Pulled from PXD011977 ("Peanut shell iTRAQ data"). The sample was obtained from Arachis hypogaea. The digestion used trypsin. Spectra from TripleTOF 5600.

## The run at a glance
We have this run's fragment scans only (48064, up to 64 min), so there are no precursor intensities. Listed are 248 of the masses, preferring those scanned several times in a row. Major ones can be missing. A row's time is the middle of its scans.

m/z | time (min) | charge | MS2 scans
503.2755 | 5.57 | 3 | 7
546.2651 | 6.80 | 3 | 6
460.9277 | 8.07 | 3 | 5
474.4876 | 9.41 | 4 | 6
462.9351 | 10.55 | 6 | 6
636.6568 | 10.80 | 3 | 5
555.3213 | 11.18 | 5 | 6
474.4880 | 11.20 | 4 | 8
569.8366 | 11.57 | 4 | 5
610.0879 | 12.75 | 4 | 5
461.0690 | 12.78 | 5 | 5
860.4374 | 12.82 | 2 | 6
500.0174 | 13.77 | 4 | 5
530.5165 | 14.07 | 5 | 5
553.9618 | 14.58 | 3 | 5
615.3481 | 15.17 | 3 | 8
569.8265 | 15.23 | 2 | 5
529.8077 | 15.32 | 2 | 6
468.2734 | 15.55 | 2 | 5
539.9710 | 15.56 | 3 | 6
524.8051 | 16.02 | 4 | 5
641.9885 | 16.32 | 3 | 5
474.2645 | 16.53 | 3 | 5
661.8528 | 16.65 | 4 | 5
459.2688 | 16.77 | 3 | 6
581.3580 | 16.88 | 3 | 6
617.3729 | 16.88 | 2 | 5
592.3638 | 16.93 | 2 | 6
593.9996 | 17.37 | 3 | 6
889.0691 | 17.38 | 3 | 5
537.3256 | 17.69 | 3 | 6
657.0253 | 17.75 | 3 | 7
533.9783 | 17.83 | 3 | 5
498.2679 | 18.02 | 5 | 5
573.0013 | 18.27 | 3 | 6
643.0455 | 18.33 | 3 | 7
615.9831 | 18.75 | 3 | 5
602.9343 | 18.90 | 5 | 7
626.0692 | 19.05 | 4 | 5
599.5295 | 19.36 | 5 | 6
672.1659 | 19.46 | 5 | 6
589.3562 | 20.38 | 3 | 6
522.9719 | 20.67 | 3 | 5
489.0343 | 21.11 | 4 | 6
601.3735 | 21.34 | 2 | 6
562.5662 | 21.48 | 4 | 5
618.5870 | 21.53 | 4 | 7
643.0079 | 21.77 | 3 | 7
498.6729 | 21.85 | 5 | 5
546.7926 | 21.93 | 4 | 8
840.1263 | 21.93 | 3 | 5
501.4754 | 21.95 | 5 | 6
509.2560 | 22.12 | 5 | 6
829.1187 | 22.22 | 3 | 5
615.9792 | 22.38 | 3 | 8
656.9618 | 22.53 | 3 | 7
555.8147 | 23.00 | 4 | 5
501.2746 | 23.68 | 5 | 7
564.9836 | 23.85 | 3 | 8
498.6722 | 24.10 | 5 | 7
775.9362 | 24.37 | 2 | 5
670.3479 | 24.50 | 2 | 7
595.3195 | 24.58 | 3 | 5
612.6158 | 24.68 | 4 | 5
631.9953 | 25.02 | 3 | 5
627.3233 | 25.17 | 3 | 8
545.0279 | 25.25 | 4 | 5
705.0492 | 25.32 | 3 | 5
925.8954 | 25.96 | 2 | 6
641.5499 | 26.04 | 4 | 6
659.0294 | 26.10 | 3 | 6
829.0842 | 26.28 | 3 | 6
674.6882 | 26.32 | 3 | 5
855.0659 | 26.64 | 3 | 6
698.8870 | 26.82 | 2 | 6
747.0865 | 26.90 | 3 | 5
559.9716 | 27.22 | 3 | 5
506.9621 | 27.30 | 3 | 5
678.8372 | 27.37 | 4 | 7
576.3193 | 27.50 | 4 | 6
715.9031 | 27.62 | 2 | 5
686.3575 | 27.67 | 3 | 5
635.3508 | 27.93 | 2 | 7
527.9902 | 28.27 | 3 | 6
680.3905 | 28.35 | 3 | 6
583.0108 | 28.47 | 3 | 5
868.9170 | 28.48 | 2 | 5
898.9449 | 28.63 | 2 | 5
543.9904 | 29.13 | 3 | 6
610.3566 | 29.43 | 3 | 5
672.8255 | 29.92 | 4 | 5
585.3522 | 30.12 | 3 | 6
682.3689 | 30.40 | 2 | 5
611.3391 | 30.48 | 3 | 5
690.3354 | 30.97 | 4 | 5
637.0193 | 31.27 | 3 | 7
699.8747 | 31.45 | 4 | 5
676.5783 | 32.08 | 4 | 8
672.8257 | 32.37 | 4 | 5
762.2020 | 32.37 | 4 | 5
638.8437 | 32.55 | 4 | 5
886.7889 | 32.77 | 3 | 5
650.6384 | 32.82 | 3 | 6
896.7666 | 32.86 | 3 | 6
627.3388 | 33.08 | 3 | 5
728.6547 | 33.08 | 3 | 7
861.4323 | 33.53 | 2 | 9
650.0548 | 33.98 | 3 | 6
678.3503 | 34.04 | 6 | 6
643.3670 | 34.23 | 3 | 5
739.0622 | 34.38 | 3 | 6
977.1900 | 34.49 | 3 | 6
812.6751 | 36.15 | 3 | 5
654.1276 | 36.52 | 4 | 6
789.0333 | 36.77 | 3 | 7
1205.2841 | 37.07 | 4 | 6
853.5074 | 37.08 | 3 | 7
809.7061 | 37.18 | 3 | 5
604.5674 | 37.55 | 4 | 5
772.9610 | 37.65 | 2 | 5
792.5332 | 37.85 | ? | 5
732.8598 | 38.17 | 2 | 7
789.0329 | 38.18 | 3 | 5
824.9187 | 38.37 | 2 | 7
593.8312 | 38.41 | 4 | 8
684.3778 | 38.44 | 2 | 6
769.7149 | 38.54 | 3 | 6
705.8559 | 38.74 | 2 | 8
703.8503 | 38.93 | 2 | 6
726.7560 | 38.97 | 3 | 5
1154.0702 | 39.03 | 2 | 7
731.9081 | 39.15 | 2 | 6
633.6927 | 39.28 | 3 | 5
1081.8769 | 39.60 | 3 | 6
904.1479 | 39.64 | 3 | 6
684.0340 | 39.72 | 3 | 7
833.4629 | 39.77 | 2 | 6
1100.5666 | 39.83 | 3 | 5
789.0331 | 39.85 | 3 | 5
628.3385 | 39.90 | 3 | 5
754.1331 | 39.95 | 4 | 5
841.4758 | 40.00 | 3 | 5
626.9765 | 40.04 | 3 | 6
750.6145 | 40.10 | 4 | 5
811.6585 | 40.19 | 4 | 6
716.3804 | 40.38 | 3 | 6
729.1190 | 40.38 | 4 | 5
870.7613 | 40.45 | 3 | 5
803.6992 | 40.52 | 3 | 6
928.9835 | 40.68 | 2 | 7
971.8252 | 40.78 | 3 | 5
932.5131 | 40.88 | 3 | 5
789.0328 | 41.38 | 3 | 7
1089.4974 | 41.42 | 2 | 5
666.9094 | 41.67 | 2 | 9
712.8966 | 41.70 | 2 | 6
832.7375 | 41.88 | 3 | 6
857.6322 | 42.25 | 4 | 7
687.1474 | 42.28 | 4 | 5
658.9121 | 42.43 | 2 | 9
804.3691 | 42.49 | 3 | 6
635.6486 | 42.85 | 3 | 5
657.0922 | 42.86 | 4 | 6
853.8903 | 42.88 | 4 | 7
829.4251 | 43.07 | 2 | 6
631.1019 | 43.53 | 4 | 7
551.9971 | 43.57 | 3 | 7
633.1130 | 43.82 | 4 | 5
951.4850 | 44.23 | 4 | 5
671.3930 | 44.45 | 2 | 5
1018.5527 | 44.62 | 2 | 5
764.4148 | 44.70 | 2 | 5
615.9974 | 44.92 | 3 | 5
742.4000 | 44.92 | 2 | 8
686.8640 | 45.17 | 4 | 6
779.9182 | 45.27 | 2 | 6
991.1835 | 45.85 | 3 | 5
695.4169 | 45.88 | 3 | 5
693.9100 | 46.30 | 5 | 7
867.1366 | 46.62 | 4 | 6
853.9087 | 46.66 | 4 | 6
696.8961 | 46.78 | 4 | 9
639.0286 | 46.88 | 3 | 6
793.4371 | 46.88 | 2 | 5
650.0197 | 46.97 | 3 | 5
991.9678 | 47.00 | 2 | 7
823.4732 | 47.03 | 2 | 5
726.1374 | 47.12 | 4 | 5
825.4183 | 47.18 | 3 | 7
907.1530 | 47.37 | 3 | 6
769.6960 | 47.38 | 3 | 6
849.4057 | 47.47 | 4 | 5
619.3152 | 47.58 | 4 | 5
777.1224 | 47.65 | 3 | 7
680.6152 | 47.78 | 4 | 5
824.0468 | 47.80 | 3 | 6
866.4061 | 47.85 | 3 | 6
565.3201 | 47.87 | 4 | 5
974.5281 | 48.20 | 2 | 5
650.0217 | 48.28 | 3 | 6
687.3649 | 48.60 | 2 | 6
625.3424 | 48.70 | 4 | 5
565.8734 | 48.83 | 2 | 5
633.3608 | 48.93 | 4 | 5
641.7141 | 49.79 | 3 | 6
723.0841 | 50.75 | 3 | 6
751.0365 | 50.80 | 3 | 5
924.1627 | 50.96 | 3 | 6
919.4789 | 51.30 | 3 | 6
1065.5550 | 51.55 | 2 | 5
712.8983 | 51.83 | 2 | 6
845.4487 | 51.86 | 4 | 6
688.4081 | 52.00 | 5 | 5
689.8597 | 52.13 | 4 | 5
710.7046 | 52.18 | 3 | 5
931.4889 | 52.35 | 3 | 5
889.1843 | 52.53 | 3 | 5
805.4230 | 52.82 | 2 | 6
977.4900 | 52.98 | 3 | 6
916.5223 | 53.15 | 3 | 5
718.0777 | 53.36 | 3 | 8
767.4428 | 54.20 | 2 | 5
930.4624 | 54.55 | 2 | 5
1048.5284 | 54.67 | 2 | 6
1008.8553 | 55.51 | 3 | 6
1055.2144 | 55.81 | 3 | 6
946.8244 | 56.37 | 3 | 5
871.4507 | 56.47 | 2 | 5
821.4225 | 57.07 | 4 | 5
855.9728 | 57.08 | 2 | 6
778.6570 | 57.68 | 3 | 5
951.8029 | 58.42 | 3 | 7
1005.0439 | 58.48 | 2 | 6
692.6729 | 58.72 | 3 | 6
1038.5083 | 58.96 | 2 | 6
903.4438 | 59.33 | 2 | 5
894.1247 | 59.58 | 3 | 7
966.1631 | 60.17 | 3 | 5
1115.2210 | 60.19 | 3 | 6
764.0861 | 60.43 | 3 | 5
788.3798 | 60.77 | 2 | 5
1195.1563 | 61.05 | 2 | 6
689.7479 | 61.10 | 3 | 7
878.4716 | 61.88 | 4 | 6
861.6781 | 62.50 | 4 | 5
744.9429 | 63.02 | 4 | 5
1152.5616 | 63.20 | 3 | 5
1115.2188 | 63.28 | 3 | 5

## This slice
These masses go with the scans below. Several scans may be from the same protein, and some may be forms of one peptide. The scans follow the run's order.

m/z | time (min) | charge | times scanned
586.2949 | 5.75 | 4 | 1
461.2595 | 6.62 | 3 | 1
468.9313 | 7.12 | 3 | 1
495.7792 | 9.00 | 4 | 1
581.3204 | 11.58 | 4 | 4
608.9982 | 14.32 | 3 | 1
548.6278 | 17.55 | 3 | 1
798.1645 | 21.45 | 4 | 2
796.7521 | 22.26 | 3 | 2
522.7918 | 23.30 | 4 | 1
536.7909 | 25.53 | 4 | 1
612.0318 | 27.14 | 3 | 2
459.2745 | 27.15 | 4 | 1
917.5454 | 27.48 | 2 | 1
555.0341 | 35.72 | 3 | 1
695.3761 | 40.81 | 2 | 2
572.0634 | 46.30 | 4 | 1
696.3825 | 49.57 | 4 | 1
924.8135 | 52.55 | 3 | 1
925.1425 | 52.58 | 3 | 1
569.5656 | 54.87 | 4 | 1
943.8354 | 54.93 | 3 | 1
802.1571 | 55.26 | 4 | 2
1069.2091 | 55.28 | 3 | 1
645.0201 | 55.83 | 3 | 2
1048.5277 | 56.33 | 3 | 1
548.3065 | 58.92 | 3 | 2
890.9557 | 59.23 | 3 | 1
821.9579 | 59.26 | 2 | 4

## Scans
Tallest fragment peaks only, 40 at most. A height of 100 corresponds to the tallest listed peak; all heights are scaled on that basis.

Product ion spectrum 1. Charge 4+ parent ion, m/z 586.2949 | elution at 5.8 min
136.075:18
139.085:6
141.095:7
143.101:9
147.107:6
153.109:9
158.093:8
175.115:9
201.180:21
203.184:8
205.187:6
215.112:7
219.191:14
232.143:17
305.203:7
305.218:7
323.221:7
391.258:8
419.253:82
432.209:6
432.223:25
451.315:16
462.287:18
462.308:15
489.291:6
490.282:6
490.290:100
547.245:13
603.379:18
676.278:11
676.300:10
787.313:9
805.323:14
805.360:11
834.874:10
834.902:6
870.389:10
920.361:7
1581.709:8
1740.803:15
Suggested sequence: [iTRAQ8plex]-NALASGGDK[iTRAQ8plex]DEEDAEGR [99%]
Peak assignments:
| m/z | ion |
|---|---|
| 158.093 | y(1)-17 |
| 215.112 | y(2)-17 |
| 232.143 | y(2) |
| 391.258 | a(1) |
| 419.253 | b(1) |
| 432.223 | y(4) |
| 490.290 | b(2) |
| 547.245 | y(5) |
| 603.379 | b(3) |
| 676.300 | y(6) |
| 787.313 | y(7)-18 |
| 805.323 | y(7) |
| 834.874 | y(13)(2+) |
| 870.389 | y(14)(2+) |
| 920.361 | y(8) |
| 1581.709 | y(12) |

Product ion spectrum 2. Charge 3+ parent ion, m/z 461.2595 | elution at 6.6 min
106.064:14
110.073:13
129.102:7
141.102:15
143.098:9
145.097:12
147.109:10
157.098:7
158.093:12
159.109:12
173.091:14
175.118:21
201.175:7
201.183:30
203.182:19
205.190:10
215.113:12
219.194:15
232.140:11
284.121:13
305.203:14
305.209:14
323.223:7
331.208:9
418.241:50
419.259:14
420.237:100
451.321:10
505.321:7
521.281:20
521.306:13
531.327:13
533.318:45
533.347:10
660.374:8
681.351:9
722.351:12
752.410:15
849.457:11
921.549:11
Suggested sequence: [iTRAQ8plex]-DIPADDK[iTRAQ8plex] [95%]
Peak assignments:
| m/z | ion |
|---|---|
| 284.121 | int(PAD) |
| 305.209 | tag ion |
| 420.237 | b(1) |
| 451.321 | y(1) |
| 505.321 | a(2) |
| 533.318 | b(2) |
| 752.410 | y(4) |
| 849.457 | y(5) |

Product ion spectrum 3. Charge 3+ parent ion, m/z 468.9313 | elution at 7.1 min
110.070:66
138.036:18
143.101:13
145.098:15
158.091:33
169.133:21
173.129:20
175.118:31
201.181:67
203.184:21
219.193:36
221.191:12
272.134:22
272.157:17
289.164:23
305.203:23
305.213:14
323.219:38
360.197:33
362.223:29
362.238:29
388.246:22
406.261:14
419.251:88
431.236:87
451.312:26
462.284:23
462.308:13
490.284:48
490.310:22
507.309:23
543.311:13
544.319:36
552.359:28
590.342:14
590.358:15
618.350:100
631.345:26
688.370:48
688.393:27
Suggested sequence: [iTRAQ8plex]-GGAQVGSIAAGGR [99%]
Peak assignments:
| m/z | ion |
|---|---|
| 158.091 | y(1)-17 |
| 175.118 | y(1) |
| 272.134 | y(3)-17 |
| 272.157 | int(SIA) |
| 289.164 | y(3) |
| 305.213 | tag ion |
| 360.197 | y(4) |
| 362.238 | b(1) |
| 419.251 | b(2) |
| 431.236 | y(5) |
| 490.284 | b(3) |
| 544.319 | y(6) |
| 590.358 | a(4) |
| 618.350 | b(4) |
| 631.345 | y(7) |
| 688.370 | y(8) |

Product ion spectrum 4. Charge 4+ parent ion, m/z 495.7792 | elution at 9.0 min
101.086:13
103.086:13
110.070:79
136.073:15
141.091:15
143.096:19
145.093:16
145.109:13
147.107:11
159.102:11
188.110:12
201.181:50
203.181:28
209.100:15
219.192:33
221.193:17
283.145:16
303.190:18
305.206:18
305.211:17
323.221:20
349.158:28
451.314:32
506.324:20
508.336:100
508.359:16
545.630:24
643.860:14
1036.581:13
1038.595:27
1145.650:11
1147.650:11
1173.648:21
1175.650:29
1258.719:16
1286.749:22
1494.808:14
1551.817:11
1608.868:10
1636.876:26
Suggested sequence: [iTRAQ8plex]-EPYLHHEYVGK[iTRAQ8plex] [40%]; else anything else [60%]
Peak assignments:
| m/z | ion |
|---|---|
| 110.070 | imm(H) |
| 136.073 | imm(Y) |
| 305.211 | tag ion |
| 451.314 | y(1) |
| 508.336 | y(2) |
| 643.860 | y(8)(2+) |
| 1036.581 | y(6) |
| 1173.648 | y(7) |

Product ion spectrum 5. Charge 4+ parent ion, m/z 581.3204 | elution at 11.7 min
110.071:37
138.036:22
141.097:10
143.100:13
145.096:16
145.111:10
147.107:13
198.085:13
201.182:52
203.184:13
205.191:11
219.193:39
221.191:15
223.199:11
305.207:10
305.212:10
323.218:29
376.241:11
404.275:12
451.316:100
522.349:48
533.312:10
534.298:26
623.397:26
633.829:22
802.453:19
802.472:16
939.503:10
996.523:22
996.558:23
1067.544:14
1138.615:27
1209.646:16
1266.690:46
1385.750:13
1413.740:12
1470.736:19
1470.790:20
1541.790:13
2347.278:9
Suggested sequence: [iTRAQ8plex]-VETPAHGAAAGFGASATAK[iTRAQ8plex] [99%]
Peak assignments:
| m/z | ion |
|---|---|
| 110.071 | imm(H) |
| 305.212 | tag ion |
| 404.275 | b(1) |
| 451.316 | y(1) |
| 522.349 | y(2) |
| 533.312 | b(2) |
| 534.298 | b(8)(2+) |
| 623.397 | y(3) |
| 633.829 | b(11)(2+) |
| 802.453 | b(5) |
| 939.503 | b(6) |
| 996.558 | b(7) |
| 1138.615 | b(9) |
| 1209.646 | b(10) |
| 1266.690 | b(11) |
| 1413.740 | b(12) |
| 1470.790 | b(13) |
| 1541.790 | b(14) |

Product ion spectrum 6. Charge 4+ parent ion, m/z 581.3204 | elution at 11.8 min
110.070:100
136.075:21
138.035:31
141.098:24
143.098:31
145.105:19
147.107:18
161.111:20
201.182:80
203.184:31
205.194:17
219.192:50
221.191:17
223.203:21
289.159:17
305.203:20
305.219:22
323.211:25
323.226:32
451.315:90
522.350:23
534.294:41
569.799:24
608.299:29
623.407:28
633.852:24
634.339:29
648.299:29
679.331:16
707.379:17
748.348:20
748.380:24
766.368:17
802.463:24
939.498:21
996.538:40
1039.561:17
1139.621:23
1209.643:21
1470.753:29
Same precursor as scan 5 and at about the same time. The peaks in common include that scan's b(5), b(7), b(8)(2+), b(10), y(1), y(2) and y(3).
Suggested sequence: [iTRAQ8plex]-VETPAHGAAAGFGASATAK[iTRAQ8plex] [99%]
Peak assignments:
| m/z | ion |
|---|---|
| 110.070 | imm(H) |
| 451.315 | y(1) |
| 522.350 | y(2) |
| 534.294 | b(8)(2+) |
| 623.407 | y(3) |
| 633.852 | b(11)(2+) |
| 707.379 | b(12)(2+) |
| 802.463 | b(5) |
| 996.538 | b(7) |
| 1039.561 | y(8)-17 |
| 1209.643 | b(10) |
| 1470.753 | b(13) |

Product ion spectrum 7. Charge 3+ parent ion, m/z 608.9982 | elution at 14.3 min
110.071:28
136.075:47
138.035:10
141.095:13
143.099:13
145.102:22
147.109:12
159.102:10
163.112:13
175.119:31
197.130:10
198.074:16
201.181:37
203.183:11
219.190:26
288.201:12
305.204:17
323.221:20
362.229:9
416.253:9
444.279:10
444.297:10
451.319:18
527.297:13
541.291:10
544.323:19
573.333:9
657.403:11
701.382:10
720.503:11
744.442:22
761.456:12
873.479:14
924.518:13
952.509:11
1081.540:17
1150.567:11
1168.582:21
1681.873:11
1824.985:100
Suggested sequence: [iTRAQ8plex]-REQAYESIQQLR [99%]
Peak assignments:
| m/z | ion |
|---|---|
| 136.075 | imm(Y) |
| 175.119 | y(1) |
| 288.201 | y(2) |
| 527.297 | y(4)-17 |
| 541.291 | b(6)(2+) |
| 544.323 | y(4) |
| 573.333 | b(2)-17 |
| 657.403 | y(5) |
| 701.382 | b(3)-17 |
| 744.442 | y(6) |
| 873.479 | y(7) |
| 924.518 | a(5) |
| 952.509 | b(5) |
| 1081.540 | b(6) |
| 1150.567 | b(7)-18 |
| 1168.582 | b(7) |
| 1824.985 | parent |

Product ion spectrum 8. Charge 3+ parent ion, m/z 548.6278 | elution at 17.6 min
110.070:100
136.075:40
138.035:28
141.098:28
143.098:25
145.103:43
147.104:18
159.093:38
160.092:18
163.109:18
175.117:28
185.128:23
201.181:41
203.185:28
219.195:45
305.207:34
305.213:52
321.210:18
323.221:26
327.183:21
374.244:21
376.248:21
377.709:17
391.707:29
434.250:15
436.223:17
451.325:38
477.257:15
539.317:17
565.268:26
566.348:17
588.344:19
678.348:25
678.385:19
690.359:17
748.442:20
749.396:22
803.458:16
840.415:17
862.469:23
Suggested sequence: [iTRAQ8plex]-PHNELALEFNR [99%]
Peak assignments:
| m/z | ion |
|---|---|
| 110.070 | imm(H) |
| 175.117 | y(1) |
| 305.207 | tag ion |
| 327.183 | b(3)(2+) |
| 391.707 | b(4)(2+) |
| 436.223 | y(3) |
| 539.317 | b(2) |
| 565.268 | y(4) |
| 678.348 | y(5) |
| 862.469 | y(7) |

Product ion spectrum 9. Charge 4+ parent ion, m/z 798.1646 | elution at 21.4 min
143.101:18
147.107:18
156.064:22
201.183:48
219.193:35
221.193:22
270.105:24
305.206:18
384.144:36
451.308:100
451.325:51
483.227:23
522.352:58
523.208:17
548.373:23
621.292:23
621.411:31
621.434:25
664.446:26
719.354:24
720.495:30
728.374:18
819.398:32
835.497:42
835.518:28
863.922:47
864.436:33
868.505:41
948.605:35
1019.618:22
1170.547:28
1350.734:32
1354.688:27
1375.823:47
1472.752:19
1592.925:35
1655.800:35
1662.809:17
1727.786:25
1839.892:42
Suggested sequence: unknown

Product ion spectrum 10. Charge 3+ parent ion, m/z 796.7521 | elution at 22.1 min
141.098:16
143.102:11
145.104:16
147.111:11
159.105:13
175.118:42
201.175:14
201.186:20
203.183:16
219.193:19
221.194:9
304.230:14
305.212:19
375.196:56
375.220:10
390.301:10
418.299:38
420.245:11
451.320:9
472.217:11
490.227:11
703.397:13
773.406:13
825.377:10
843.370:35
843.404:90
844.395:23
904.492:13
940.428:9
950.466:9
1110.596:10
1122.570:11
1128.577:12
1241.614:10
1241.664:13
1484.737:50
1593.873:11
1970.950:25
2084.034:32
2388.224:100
Suggested sequence: [iTRAQ8plex]-LANSVDIGSLRDPQQDAER [90%]
Peak assignments:
| m/z | ion |
|---|---|
| 175.118 | y(1) |
| 305.212 | tag ion |
| 375.196 | y(3) |
| 390.301 | a(1) |
| 418.299 | b(1) |
| 472.217 | y(4)-18 |
| 490.227 | y(4) |
| 825.377 | y(7)-18 |
| 843.404 | y(7) |
| 904.492 | b(6) |
| 940.428 | y(8)-18 |
| 950.466 | y(17)(2+) |
| 1484.737 | y(13) |
| 1970.950 | y(18) |
| 2388.224 | parent |

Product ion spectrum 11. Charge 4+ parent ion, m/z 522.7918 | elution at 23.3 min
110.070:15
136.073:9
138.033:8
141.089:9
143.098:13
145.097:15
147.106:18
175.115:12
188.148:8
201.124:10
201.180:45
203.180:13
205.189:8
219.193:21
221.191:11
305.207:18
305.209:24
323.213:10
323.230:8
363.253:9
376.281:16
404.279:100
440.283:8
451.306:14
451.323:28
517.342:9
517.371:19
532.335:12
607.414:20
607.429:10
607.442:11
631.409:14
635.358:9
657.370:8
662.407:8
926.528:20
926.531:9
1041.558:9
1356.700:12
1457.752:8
Suggested sequence: [iTRAQ8plex]-VLNTSDLDGFDK[iTRAQ8plex]R [99%]
Peak assignments:
| m/z | ion |
|---|---|
| 305.209 | tag ion |
| 376.281 | a(1) |
| 404.279 | b(1) |
| 517.371 | b(2) |
| 607.414 | y(2) |
| 631.409 | b(3) |
| 926.531 | y(5) |
| 1041.558 | y(6) |
| 1356.700 | y(9) |
| 1457.752 | y(10) |

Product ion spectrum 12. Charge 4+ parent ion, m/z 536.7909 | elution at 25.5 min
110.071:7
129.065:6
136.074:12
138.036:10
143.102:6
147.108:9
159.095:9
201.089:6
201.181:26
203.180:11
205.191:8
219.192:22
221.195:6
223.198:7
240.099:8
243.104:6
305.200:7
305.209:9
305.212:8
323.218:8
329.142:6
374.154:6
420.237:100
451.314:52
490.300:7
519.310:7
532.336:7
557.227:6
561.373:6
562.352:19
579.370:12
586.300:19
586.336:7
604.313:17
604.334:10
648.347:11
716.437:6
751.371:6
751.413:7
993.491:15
Suggested sequence: [iTRAQ8plex]-DPSFNQMAEQLQK[iTRAQ8plex] [90%]
Peak assignments:
| m/z | ion |
|---|---|
| 305.212 | tag ion |
| 329.142 | int(AEQ) |
| 420.237 | b(1) |
| 451.314 | y(1) |
| 562.352 | y(2)-17 |
| 579.370 | y(2) |
| 586.300 | b(3)-18 |
| 604.334 | b(3) |
| 993.491 | b(6) |

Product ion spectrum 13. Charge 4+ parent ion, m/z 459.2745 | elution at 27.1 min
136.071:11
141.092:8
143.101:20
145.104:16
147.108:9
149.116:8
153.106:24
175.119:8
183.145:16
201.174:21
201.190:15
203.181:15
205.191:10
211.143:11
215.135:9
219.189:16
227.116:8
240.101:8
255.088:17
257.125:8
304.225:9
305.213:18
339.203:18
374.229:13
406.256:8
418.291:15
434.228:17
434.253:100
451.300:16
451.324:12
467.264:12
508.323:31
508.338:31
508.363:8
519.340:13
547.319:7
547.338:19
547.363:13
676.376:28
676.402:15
Suggested sequence: [iTRAQ8plex]-EIEPLQQALGK[iTRAQ8plex] [99%]
Peak assignments:
| m/z | ion |
|---|---|
| 305.213 | tag ion |
| 339.203 | int(PLQ) |
| 406.256 | a(1) |
| 434.253 | b(1) |
| 451.324 | y(1) |
| 508.338 | y(2) |
| 519.340 | a(2) |
| 547.338 | b(2) |
| 676.376 | b(3) |

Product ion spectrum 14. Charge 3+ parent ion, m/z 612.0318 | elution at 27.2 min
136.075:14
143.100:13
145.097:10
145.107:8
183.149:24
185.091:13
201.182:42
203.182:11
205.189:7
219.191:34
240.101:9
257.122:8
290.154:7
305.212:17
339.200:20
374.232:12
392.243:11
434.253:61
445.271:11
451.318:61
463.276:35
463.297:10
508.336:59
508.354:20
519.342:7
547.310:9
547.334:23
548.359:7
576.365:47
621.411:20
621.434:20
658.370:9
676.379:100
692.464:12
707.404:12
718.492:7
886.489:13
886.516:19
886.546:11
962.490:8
Same neutral mass as scan 13, at another charge and at about the same time. Recurring here: scan 13's b(1), b(2), b(3), y(1) and y(2).
Suggested sequence: [iTRAQ8plex]-EIEPLQQALGK[iTRAQ8plex] [99%]
Peak assignments:
| m/z | ion |
|---|---|
| 257.122 | int(QQ) |
| 305.212 | tag ion |
| 339.200 | int(PLQ) |
| 434.253 | b(1) |
| 451.318 | y(1) |
| 508.336 | y(2) |
| 519.342 | a(2) |
| 547.334 | b(2) |
| 621.434 | y(3) |
| 658.370 | b(3)-18 |
| 676.379 | b(3) |
| 692.464 | y(4) |
| 886.516 | b(5) |

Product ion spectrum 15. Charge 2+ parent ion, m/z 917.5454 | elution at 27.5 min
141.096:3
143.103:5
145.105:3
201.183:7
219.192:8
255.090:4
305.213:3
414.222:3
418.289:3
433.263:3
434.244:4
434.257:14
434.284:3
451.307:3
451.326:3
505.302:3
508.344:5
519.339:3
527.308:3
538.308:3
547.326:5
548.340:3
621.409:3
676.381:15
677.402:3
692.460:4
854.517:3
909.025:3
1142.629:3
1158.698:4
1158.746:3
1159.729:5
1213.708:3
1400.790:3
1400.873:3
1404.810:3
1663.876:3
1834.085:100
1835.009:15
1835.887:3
Same neutral mass as scan 14, at another charge and at about the same time. Recurring here: that scan's b(1), b(3), y(1), y(2) and y(4).
Suggested sequence: [iTRAQ8plex]-EIEPLQQALGK[iTRAQ8plex] [99%]
Peak assignments:
| m/z | ion |
|---|---|
| 305.213 | tag ion |
| 434.257 | b(1) |
| 434.284 | y(1)-17 |
| 451.326 | y(1) |
| 508.344 | y(2) |
| 519.339 | a(2) |
| 676.381 | b(3) |
| 692.460 | y(4) |
| 909.025 | parent-17(2+) |
| 1142.629 | b(7) |
| 1158.698 | y(8) |
| 1834.085 | parent |

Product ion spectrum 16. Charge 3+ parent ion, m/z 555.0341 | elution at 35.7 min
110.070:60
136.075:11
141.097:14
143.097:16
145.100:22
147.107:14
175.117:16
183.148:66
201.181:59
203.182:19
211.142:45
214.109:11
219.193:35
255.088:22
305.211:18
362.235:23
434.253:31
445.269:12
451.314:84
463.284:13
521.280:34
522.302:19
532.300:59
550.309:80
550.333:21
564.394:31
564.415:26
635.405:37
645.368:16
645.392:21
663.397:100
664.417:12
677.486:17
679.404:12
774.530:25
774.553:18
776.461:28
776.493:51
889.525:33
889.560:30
Suggested sequence: [iTRAQ8plex]-GTSLILPLIK[iTRAQ8plex] [99%]
Peak assignments:
| m/z | ion |
|---|---|
| 183.148 | int(LP-28) |
| 211.142 | int(LP) |
| 305.211 | tag ion |
| 362.235 | b(1) |
| 445.269 | b(2)-18 |
| 451.314 | y(1) |
| 463.284 | b(2) |
| 532.300 | b(3)-18 |
| 550.309 | b(3) |
| 564.394 | y(2) |
| 635.405 | a(4) |
| 645.392 | b(4)-18 |
| 663.397 | b(4) |
| 677.486 | y(3) |
| 774.530 | y(4) |
| 776.493 | b(5) |
| 889.560 | b(6) |

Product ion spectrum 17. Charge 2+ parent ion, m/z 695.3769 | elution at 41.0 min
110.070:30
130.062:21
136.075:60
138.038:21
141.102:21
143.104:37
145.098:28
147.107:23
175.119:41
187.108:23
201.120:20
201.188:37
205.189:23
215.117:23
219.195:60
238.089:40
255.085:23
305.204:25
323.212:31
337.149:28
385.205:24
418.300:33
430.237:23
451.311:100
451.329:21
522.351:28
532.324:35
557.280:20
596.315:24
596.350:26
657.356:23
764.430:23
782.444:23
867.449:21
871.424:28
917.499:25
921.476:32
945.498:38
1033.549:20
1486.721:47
Suggested sequence: unknown

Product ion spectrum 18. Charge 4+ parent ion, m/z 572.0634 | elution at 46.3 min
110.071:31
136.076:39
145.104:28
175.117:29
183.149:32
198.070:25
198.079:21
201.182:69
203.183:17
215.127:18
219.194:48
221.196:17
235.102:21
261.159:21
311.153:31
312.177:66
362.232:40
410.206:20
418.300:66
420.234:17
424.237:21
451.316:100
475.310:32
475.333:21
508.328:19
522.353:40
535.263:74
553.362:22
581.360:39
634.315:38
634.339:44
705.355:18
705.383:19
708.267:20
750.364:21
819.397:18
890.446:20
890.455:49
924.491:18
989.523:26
Suggested sequence: not identified

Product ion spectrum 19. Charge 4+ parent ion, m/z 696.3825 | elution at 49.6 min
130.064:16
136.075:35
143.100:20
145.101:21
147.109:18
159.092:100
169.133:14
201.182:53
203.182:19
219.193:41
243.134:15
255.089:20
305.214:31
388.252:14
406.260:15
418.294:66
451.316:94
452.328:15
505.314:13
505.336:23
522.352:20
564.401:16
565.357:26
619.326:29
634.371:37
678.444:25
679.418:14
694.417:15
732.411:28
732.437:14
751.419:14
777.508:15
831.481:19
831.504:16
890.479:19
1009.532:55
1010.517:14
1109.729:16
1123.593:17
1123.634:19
Suggested sequence: [iTRAQ8plex]-TVEQQVLESNPVLEAFGNAK[iTRAQ8plex] picked at isotope +1 [45%]; else [iTRAQ8plex]-TVEQQVLESN[Deamidated]PVLEAFGNAK[iTRAQ8plex] [15%]; else [iTRAQ8plex]-TVEQQVLESNPVLEAFGN[Deamidated]AK[iTRAQ8plex] [10%]; else anything else [30%]
Peak assignments under the best match:
| m/z | ion |
|---|---|
| 305.214 | tag ion |
| 406.260 | b(1) |
| 451.316 | y(1) |
| 505.336 | b(2) |
| 522.352 | y(2) |
| 634.371 | b(3) |
| 732.411 | y(11)(2+) |
| 890.479 | b(5) |

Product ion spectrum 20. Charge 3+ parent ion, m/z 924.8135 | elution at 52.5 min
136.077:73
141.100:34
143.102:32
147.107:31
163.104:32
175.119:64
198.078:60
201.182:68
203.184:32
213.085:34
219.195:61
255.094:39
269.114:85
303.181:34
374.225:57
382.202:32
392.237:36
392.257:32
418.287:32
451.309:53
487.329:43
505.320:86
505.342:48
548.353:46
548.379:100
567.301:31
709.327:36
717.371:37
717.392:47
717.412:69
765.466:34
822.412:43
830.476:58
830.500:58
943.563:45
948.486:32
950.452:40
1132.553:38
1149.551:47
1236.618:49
Suggested sequence: [iTRAQ8plex]-SIPDILSQYSQSAQQLYNEGAR [90%]
Peak assignments:
| m/z | ion |
|---|---|
| 136.077 | imm(Y) |
| 175.119 | y(1) |
| 303.181 | y(3) |
| 392.237 | b(1) |
| 505.320 | b(2) |
| 709.327 | y(6) |
| 717.412 | b(4) |
| 822.412 | y(7) |
| 830.500 | b(5) |
| 943.563 | b(6) |
| 950.452 | y(8) |
| 1132.553 | y(10)-17 |
| 1149.551 | y(10) |
| 1236.618 | y(11) |

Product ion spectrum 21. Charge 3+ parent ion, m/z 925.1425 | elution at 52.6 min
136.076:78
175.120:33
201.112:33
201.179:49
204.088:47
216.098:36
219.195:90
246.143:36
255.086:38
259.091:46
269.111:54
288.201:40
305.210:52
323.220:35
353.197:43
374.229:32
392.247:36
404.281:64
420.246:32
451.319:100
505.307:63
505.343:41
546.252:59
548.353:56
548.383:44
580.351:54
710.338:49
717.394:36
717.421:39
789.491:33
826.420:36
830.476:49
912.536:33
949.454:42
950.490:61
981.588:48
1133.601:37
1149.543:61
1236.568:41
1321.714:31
Suggested sequence: [iTRAQ8plex]-SIPDILSQYSQSAQQLYNEGAR picked at isotope +1 [50%]; else anything else [50%]
Peak assignments:
| m/z | ion |
|---|---|
| 136.076 | imm(Y) |
| 175.120 | y(1) |
| 392.247 | b(1) |
| 717.421 | b(4) |
| 1149.543 | y(10) |
| 1321.714 | b(9) |

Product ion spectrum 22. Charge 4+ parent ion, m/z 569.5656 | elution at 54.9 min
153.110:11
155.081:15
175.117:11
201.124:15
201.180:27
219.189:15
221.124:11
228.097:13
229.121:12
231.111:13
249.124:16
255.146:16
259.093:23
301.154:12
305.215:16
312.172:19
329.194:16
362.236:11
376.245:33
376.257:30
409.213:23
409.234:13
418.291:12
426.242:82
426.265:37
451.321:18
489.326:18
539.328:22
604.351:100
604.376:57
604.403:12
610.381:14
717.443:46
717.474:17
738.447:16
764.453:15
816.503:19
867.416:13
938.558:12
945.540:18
Suggested sequence: [iTRAQ8plex]-ALDLVEFTGSVTQALPGPR [99%]
Peak assignments:
| m/z | ion |
|---|---|
| 155.081 | int(PG) |
| 175.117 | y(1) |
| 255.146 | y(2)-17 |
| 329.194 | y(3) |
| 376.245 | b(1) |
| 409.213 | y(4)-17 |
| 426.242 | y(4) |
| 489.326 | b(2) |
| 539.328 | y(5) |
| 604.351 | b(3) |
| 717.443 | b(4) |
| 816.503 | b(5) |
| 945.540 | b(6) |

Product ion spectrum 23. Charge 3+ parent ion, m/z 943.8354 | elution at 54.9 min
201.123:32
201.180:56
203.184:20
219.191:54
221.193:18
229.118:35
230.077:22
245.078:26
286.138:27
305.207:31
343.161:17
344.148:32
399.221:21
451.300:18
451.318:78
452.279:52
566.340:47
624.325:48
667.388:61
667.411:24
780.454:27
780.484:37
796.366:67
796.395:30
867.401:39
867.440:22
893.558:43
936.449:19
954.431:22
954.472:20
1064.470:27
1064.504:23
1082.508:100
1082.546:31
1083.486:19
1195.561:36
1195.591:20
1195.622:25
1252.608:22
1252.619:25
Suggested sequence: [iTRAQ8plex]-FGDGDASQIGLDLDEVLLTDK[iTRAQ8plex] [99%]
Peak assignments:
| m/z | ion |
|---|---|
| 201.123 | int(LD-28) |
| 229.118 | int(LD) |
| 230.077 | int(GDG) |
| 245.078 | int(DE) |
| 286.138 | int(GLD) |
| 399.221 | int(IGLD) |
| 451.318 | y(1) |
| 452.279 | b(1) |
| 566.340 | y(2) |
| 624.325 | b(3) |
| 667.388 | y(3) |
| 780.454 | y(11)-18(2+) |
| 780.484 | y(4) |
| 796.366 | b(5) |
| 867.401 | b(6) |
| 893.558 | y(5) |
| 936.449 | b(7)-18 |
| 954.431 | b(7) |
| 1064.504 | b(8)-18 |
| 1082.508 | b(8) |
| 1195.591 | b(9) |
| 1252.608 | b(10) |

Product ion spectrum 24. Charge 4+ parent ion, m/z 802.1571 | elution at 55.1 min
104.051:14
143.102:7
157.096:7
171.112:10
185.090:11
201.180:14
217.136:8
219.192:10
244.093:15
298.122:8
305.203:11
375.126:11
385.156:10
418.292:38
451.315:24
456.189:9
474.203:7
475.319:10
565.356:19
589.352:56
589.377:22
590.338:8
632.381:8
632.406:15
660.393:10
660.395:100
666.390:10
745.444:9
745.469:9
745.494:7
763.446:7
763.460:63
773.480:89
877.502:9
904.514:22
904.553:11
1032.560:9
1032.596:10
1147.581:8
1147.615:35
Suggested sequence: [iTRAQ8plex]-LGNALMQDPSMSAMLESFTNPTNK[iTRAQ8plex] [99%]
Peak assignments:
| m/z | ion |
|---|---|
| 104.051 | imm(M) |
| 157.096 | int(PS-28) |
| 185.090 | int(PS) |
| 244.093 | int(QD) |
| 418.292 | b(1) |
| 451.315 | y(1) |
| 474.203 | int(PSMSA) |
| 475.319 | b(2) |
| 565.356 | y(2) |
| 589.352 | b(3) |
| 660.395 | b(4) |
| 745.444 | y(4)-18 |
| 763.460 | y(4) |
| 773.480 | b(5) |
| 877.502 | y(5) |
| 904.514 | b(6) |
| 1032.596 | b(7) |
| 1147.615 | b(8) |

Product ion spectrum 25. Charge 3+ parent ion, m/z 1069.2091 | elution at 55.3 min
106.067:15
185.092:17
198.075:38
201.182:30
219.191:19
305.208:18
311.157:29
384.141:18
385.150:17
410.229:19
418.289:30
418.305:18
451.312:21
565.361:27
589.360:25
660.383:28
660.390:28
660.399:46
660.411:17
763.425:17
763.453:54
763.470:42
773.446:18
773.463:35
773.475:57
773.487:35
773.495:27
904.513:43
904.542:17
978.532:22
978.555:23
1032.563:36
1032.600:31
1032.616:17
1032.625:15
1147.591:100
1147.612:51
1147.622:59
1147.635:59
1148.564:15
Same neutral mass as scan 24, at another charge and at about the same time. Shared peaks include that scan's b(3), b(4), b(5), b(6), b(8), y(1), y(2) and y(4).
Suggested sequence: [iTRAQ8plex]-LGNALMQDPSMSAMLESFTNPTNK[iTRAQ8plex] [90%]
Peak assignments:
| m/z | ion |
|---|---|
| 418.289 | b(1) |
| 451.312 | y(1) |
| 565.361 | y(2) |
| 589.360 | b(3) |
| 660.399 | b(4) |
| 763.470 | y(4) |
| 773.487 | b(5) |
| 904.513 | b(6) |
| 978.555 | y(6) |
| 1032.563 | b(7) |
| 1147.612 | b(8) |

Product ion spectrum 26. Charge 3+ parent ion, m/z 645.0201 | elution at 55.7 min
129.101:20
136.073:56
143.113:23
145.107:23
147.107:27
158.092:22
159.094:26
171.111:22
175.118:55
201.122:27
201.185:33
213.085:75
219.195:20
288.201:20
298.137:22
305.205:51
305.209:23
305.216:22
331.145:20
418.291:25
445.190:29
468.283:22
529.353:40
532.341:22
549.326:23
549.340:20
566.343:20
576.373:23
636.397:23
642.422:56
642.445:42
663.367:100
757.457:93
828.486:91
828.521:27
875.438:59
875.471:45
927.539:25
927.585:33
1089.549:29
Suggested sequence: [iTRAQ8plex]-PFNPDMVADLIQLR [99%]
Peak assignments:
| m/z | ion |
|---|---|
| 158.092 | y(1)-17 |
| 175.118 | y(1) |
| 288.201 | y(2) |
| 305.209 | tag ion |
| 529.353 | y(4) |
| 549.340 | b(2) |
| 642.422 | y(5) |
| 663.367 | b(3) |
| 757.457 | y(6) |
| 828.486 | y(7) |
| 875.471 | b(5) |
| 927.539 | y(8) |

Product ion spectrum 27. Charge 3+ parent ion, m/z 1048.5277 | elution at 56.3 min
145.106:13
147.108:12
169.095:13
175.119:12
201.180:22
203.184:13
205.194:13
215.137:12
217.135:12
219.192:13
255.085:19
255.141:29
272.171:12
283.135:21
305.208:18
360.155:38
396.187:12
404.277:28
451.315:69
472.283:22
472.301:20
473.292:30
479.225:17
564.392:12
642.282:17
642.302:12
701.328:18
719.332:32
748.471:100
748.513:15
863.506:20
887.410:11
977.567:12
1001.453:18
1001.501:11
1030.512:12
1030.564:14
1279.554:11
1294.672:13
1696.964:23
Suggested sequence: TSGPATGFPANPFDFSAMSGLLNDPSIK[iTRAQ8plex] [90%]
Peak assignments:
| m/z | ion |
|---|---|
| 283.135 | int(PAN) |
| 305.208 | tag ion |
| 396.187 | b(5)-18 |
| 451.315 | y(1) |
| 564.392 | y(2) |
| 642.282 | int(PANPFD) |
| 701.328 | b(8)-18 |
| 719.332 | b(8) |
| 748.471 | y(4) |
| 863.506 | y(5) |
| 887.410 | b(10) |
| 977.567 | y(6) |
| 1001.453 | b(11) |

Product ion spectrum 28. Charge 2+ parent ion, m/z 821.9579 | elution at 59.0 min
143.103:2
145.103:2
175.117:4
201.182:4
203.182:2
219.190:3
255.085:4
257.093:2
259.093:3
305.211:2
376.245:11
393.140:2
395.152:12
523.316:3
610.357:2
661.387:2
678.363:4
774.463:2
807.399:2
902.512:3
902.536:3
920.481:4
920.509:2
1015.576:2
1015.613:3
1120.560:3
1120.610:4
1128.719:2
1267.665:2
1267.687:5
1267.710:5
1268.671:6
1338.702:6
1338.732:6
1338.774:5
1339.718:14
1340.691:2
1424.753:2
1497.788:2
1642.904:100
Suggested sequence: [iTRAQ8plex]-AFSIIEQVFER [99%]
Peak assignments:
| m/z | ion |
|---|---|
| 175.117 | y(1) |
| 305.211 | tag ion |
| 376.245 | b(1) |
| 523.316 | b(2) |
| 610.357 | b(3) |
| 678.363 | y(5) |
| 807.399 | y(6) |
| 920.481 | y(7) |
| 1015.576 | y(8)-18 |
| 1120.610 | y(9) |
| 1267.665 | y(10) |
| 1642.904 | parent |

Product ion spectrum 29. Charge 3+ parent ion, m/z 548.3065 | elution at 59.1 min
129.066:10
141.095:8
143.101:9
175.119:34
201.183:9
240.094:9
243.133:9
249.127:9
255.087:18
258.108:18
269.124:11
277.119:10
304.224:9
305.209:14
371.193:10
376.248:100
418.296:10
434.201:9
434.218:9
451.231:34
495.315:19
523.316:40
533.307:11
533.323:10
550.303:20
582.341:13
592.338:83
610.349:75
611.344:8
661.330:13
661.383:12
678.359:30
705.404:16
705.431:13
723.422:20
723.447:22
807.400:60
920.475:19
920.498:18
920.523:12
Same neutral mass as scan 28, in a different charge state and at about the same time. The peaks in common include that scan's b(1), b(2), b(3), y(1), y(5), y(6) and y(7).
Suggested sequence: [iTRAQ8plex]-AFSIIEQVFER [99%]
Peak assignments:
| m/z | ion |
|---|---|
| 175.119 | y(1) |
| 243.133 | int(IE) |
| 258.108 | int(EQ) |
| 277.119 | int(FE) |
| 371.193 | int(IEQ) |
| 376.248 | b(1) |
| 434.201 | y(3)-17 |
| 451.231 | y(3) |
| 495.315 | a(2) |
| 523.316 | b(2) |
| 550.303 | y(4) |
| 592.338 | b(3)-18 |
| 610.349 | b(3) |
| 661.330 | y(5)-17 |
| 678.359 | y(5) |
| 705.431 | b(4)-18 |
| 723.422 | b(4) |
| 807.400 | y(6) |
| 920.475 | y(7) |

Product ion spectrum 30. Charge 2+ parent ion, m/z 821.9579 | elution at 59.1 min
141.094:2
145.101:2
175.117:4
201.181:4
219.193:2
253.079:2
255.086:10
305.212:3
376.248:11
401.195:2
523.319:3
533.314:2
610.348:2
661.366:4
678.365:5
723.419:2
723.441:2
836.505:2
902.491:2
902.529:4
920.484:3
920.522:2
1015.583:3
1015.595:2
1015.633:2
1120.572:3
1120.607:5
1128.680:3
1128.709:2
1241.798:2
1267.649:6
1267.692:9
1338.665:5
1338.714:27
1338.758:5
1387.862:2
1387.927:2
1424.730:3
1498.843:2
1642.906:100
The same precursor as scan 28 and at about the same time. The peaks in common include scan 28's b(1), b(2), b(3), y(1), y(5), y(7), y(9) and y(10).
Suggested sequence: [iTRAQ8plex]-AFSIIEQVFER [99%]
Peak assignments:
| m/z | ion |
|---|---|
| 175.117 | y(1) |
| 305.212 | tag ion |
| 376.248 | b(1) |
| 523.319 | b(2) |
| 610.348 | b(3) |
| 678.365 | y(5) |
| 723.441 | b(4) |
| 836.505 | b(5) |
| 902.491 | y(7)-18 |
| 920.484 | y(7) |
| 1120.607 | y(9) |
| 1267.649 | y(10) |
| 1642.906 | parent |

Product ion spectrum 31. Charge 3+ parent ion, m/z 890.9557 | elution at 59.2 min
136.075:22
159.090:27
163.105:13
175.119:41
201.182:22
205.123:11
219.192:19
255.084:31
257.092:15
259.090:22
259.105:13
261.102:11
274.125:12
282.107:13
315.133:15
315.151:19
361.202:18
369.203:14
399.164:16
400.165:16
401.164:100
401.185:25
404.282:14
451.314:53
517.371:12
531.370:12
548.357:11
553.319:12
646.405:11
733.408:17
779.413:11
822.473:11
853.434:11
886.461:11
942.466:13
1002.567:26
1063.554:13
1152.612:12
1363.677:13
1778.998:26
Suggested sequence: unassigned

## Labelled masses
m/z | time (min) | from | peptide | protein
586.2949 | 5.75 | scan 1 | [iTRAQ8plex]-NALASGGDK[iTRAQ8plex]DEEDAEGR | Ankyrin repeat domain-containing protein 2B (A0A445CY91)
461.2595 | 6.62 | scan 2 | [iTRAQ8plex]-DIPADDK[iTRAQ8plex] | Ankyrin repeat domain-containing protein 2B (A0A445CY91)
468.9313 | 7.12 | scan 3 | [iTRAQ8plex]-GGAQVGSIAAGGR | Histidine--tRNA ligase, cytoplasmic (A0A445DKF6)
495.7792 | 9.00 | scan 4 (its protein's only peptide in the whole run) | [iTRAQ8plex]-EPYLHHEYVGK[iTRAQ8plex] (only a guess) | Uncharacterized protein (A0A445DHS1), if the peptide is right (rests on one peptide)
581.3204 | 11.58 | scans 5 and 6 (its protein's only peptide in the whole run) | [iTRAQ8plex]-VETPAHGAAAGFGASATAK[iTRAQ8plex] | Zinc finger CCCH domain-containing protein (A0A444XUN6) (rests on one peptide)
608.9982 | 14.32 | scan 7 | [iTRAQ8plex]-REQAYESIQQLR | Proton pump-interactor (A0A444Y454)
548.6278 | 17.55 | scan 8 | [iTRAQ8plex]-PHNELALEFNR | GDSL esterase/lipase (A0A444Z1Z3)
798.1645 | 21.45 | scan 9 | unassigned | -
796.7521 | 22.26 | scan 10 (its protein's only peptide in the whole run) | [iTRAQ8plex]-LANSVDIGSLRDPQQDAER | a variant or close relative of quinol--cytochrome-c reductase (A0A444YS04) (rests on one peptide)
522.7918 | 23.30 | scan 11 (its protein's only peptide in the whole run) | [iTRAQ8plex]-VLNTSDLDGFDK[iTRAQ8plex]R | Uncharacterized protein (A0A445BF05) (rests on one peptide)
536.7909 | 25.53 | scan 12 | [iTRAQ8plex]-DPSFNQMAEQLQK[iTRAQ8plex] | Ankyrin repeat domain-containing protein 2B (A0A445CY91)
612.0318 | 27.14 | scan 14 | [iTRAQ8plex]-EIEPLQQALGK[iTRAQ8plex] | Proton pump-interactor (A0A444Y454)
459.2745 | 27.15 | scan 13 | [iTRAQ8plex]-EIEPLQQALGK[iTRAQ8plex] | Proton pump-interactor (A0A444Y454)
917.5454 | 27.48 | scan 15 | [iTRAQ8plex]-EIEPLQQALGK[iTRAQ8plex] | Proton pump-interactor (A0A444Y454)
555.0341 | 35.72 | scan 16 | [iTRAQ8plex]-GTSLILPLIK[iTRAQ8plex] | Histidine--tRNA ligase, cytoplasmic (A0A445DKF6)
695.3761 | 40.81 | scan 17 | unassigned | -
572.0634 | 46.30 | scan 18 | unassigned | -
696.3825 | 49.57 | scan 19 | [iTRAQ8plex]-TVEQQVLESNPVLEAFGNAK[iTRAQ8plex] picked at isotope +1 (only a guess) | Uncharacterized protein (A0A444WN32), if the peptide is right
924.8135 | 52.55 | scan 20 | [iTRAQ8plex]-SIPDILSQYSQSAQQLYNEGAR | GDSL esterase/lipase (A0A444Z1Z3)
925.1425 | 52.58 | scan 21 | [iTRAQ8plex]-SIPDILSQYSQSAQQLYNEGAR picked at isotope +1 (only a guess) | GDSL esterase/lipase (A0A444Z1Z3), if the peptide is right
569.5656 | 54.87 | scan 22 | [iTRAQ8plex]-ALDLVEFTGSVTQALPGPR | Armadillo-like repeats domain-containing protein (A0A445BZZ7)
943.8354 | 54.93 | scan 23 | [iTRAQ8plex]-FGDGDASQIGLDLDEVLLTDK[iTRAQ8plex] | Sister chromatid cohesion 1 protein (A0A445DCI0)
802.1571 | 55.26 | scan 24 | [iTRAQ8plex]-LGNALMQDPSMSAMLESFTNPTNK[iTRAQ8plex] | Ankyrin repeat domain-containing protein 2B (A0A445CY91)
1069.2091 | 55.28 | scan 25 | [iTRAQ8plex]-LGNALMQDPSMSAMLESFTNPTNK[iTRAQ8plex] | Ankyrin repeat domain-containing protein 2B (A0A445CY91)
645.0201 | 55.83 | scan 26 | [iTRAQ8plex]-PFNPDMVADLIQLR | Armadillo-like repeats domain-containing protein (A0A445BZZ7)
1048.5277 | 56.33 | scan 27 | TSGPATGFPANPFDFSAMSGLLNDPSIK[iTRAQ8plex] | Ankyrin repeat domain-containing protein 2B (A0A445CY91)
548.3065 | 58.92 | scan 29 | [iTRAQ8plex]-AFSIIEQVFER | Histidine--tRNA ligase, cytoplasmic (A0A445DKF6)
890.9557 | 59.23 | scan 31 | unassigned | -
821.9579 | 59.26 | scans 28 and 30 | [iTRAQ8plex]-AFSIIEQVFER | Histidine--tRNA ligase, cytoplasmic (A0A445DKF6)

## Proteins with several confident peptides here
- Scans 1, 2, 12, 24, 25 and 27: 5 peptides of Ankyrin repeat domain-containing protein 2B (Ahy_A05g021723, A0A445CY91). These scans cover residues 8-14, 37-64, 73-85, 123-146 and 239-255 of its 345 residues.
- Scans 3, 16, 28, 29 and 30: 3 peptides of Histidine--tRNA ligase, cytoplasmic (Ahy_A04g021479, A0A445DKF6). These scans cover residues 377-386, 460-470 and 726-738 of its 875 residues.
- Scans 7, 13, 14 and 15: 2 peptides of Proton pump-interactor (Ahy_B08g092608, A0A444Y454). These scans cover residues 153-163 and 324-335 of its 654 residues.
- Scans 8 and 20: 2 peptides of GDSL esterase/lipase (Ahy_B05g075781, A0A444Z1Z3). These scans cover residues 201-222 and 257-267 of its 382 residues. Scan 21 may belong here too.
- Scans 22 and 26: 2 peptides of Armadillo-like repeats domain-containing protein (Ahy_A08g040696, A0A445BZZ7). These scans cover residues 86-104 and 200-213 of its 330 residues.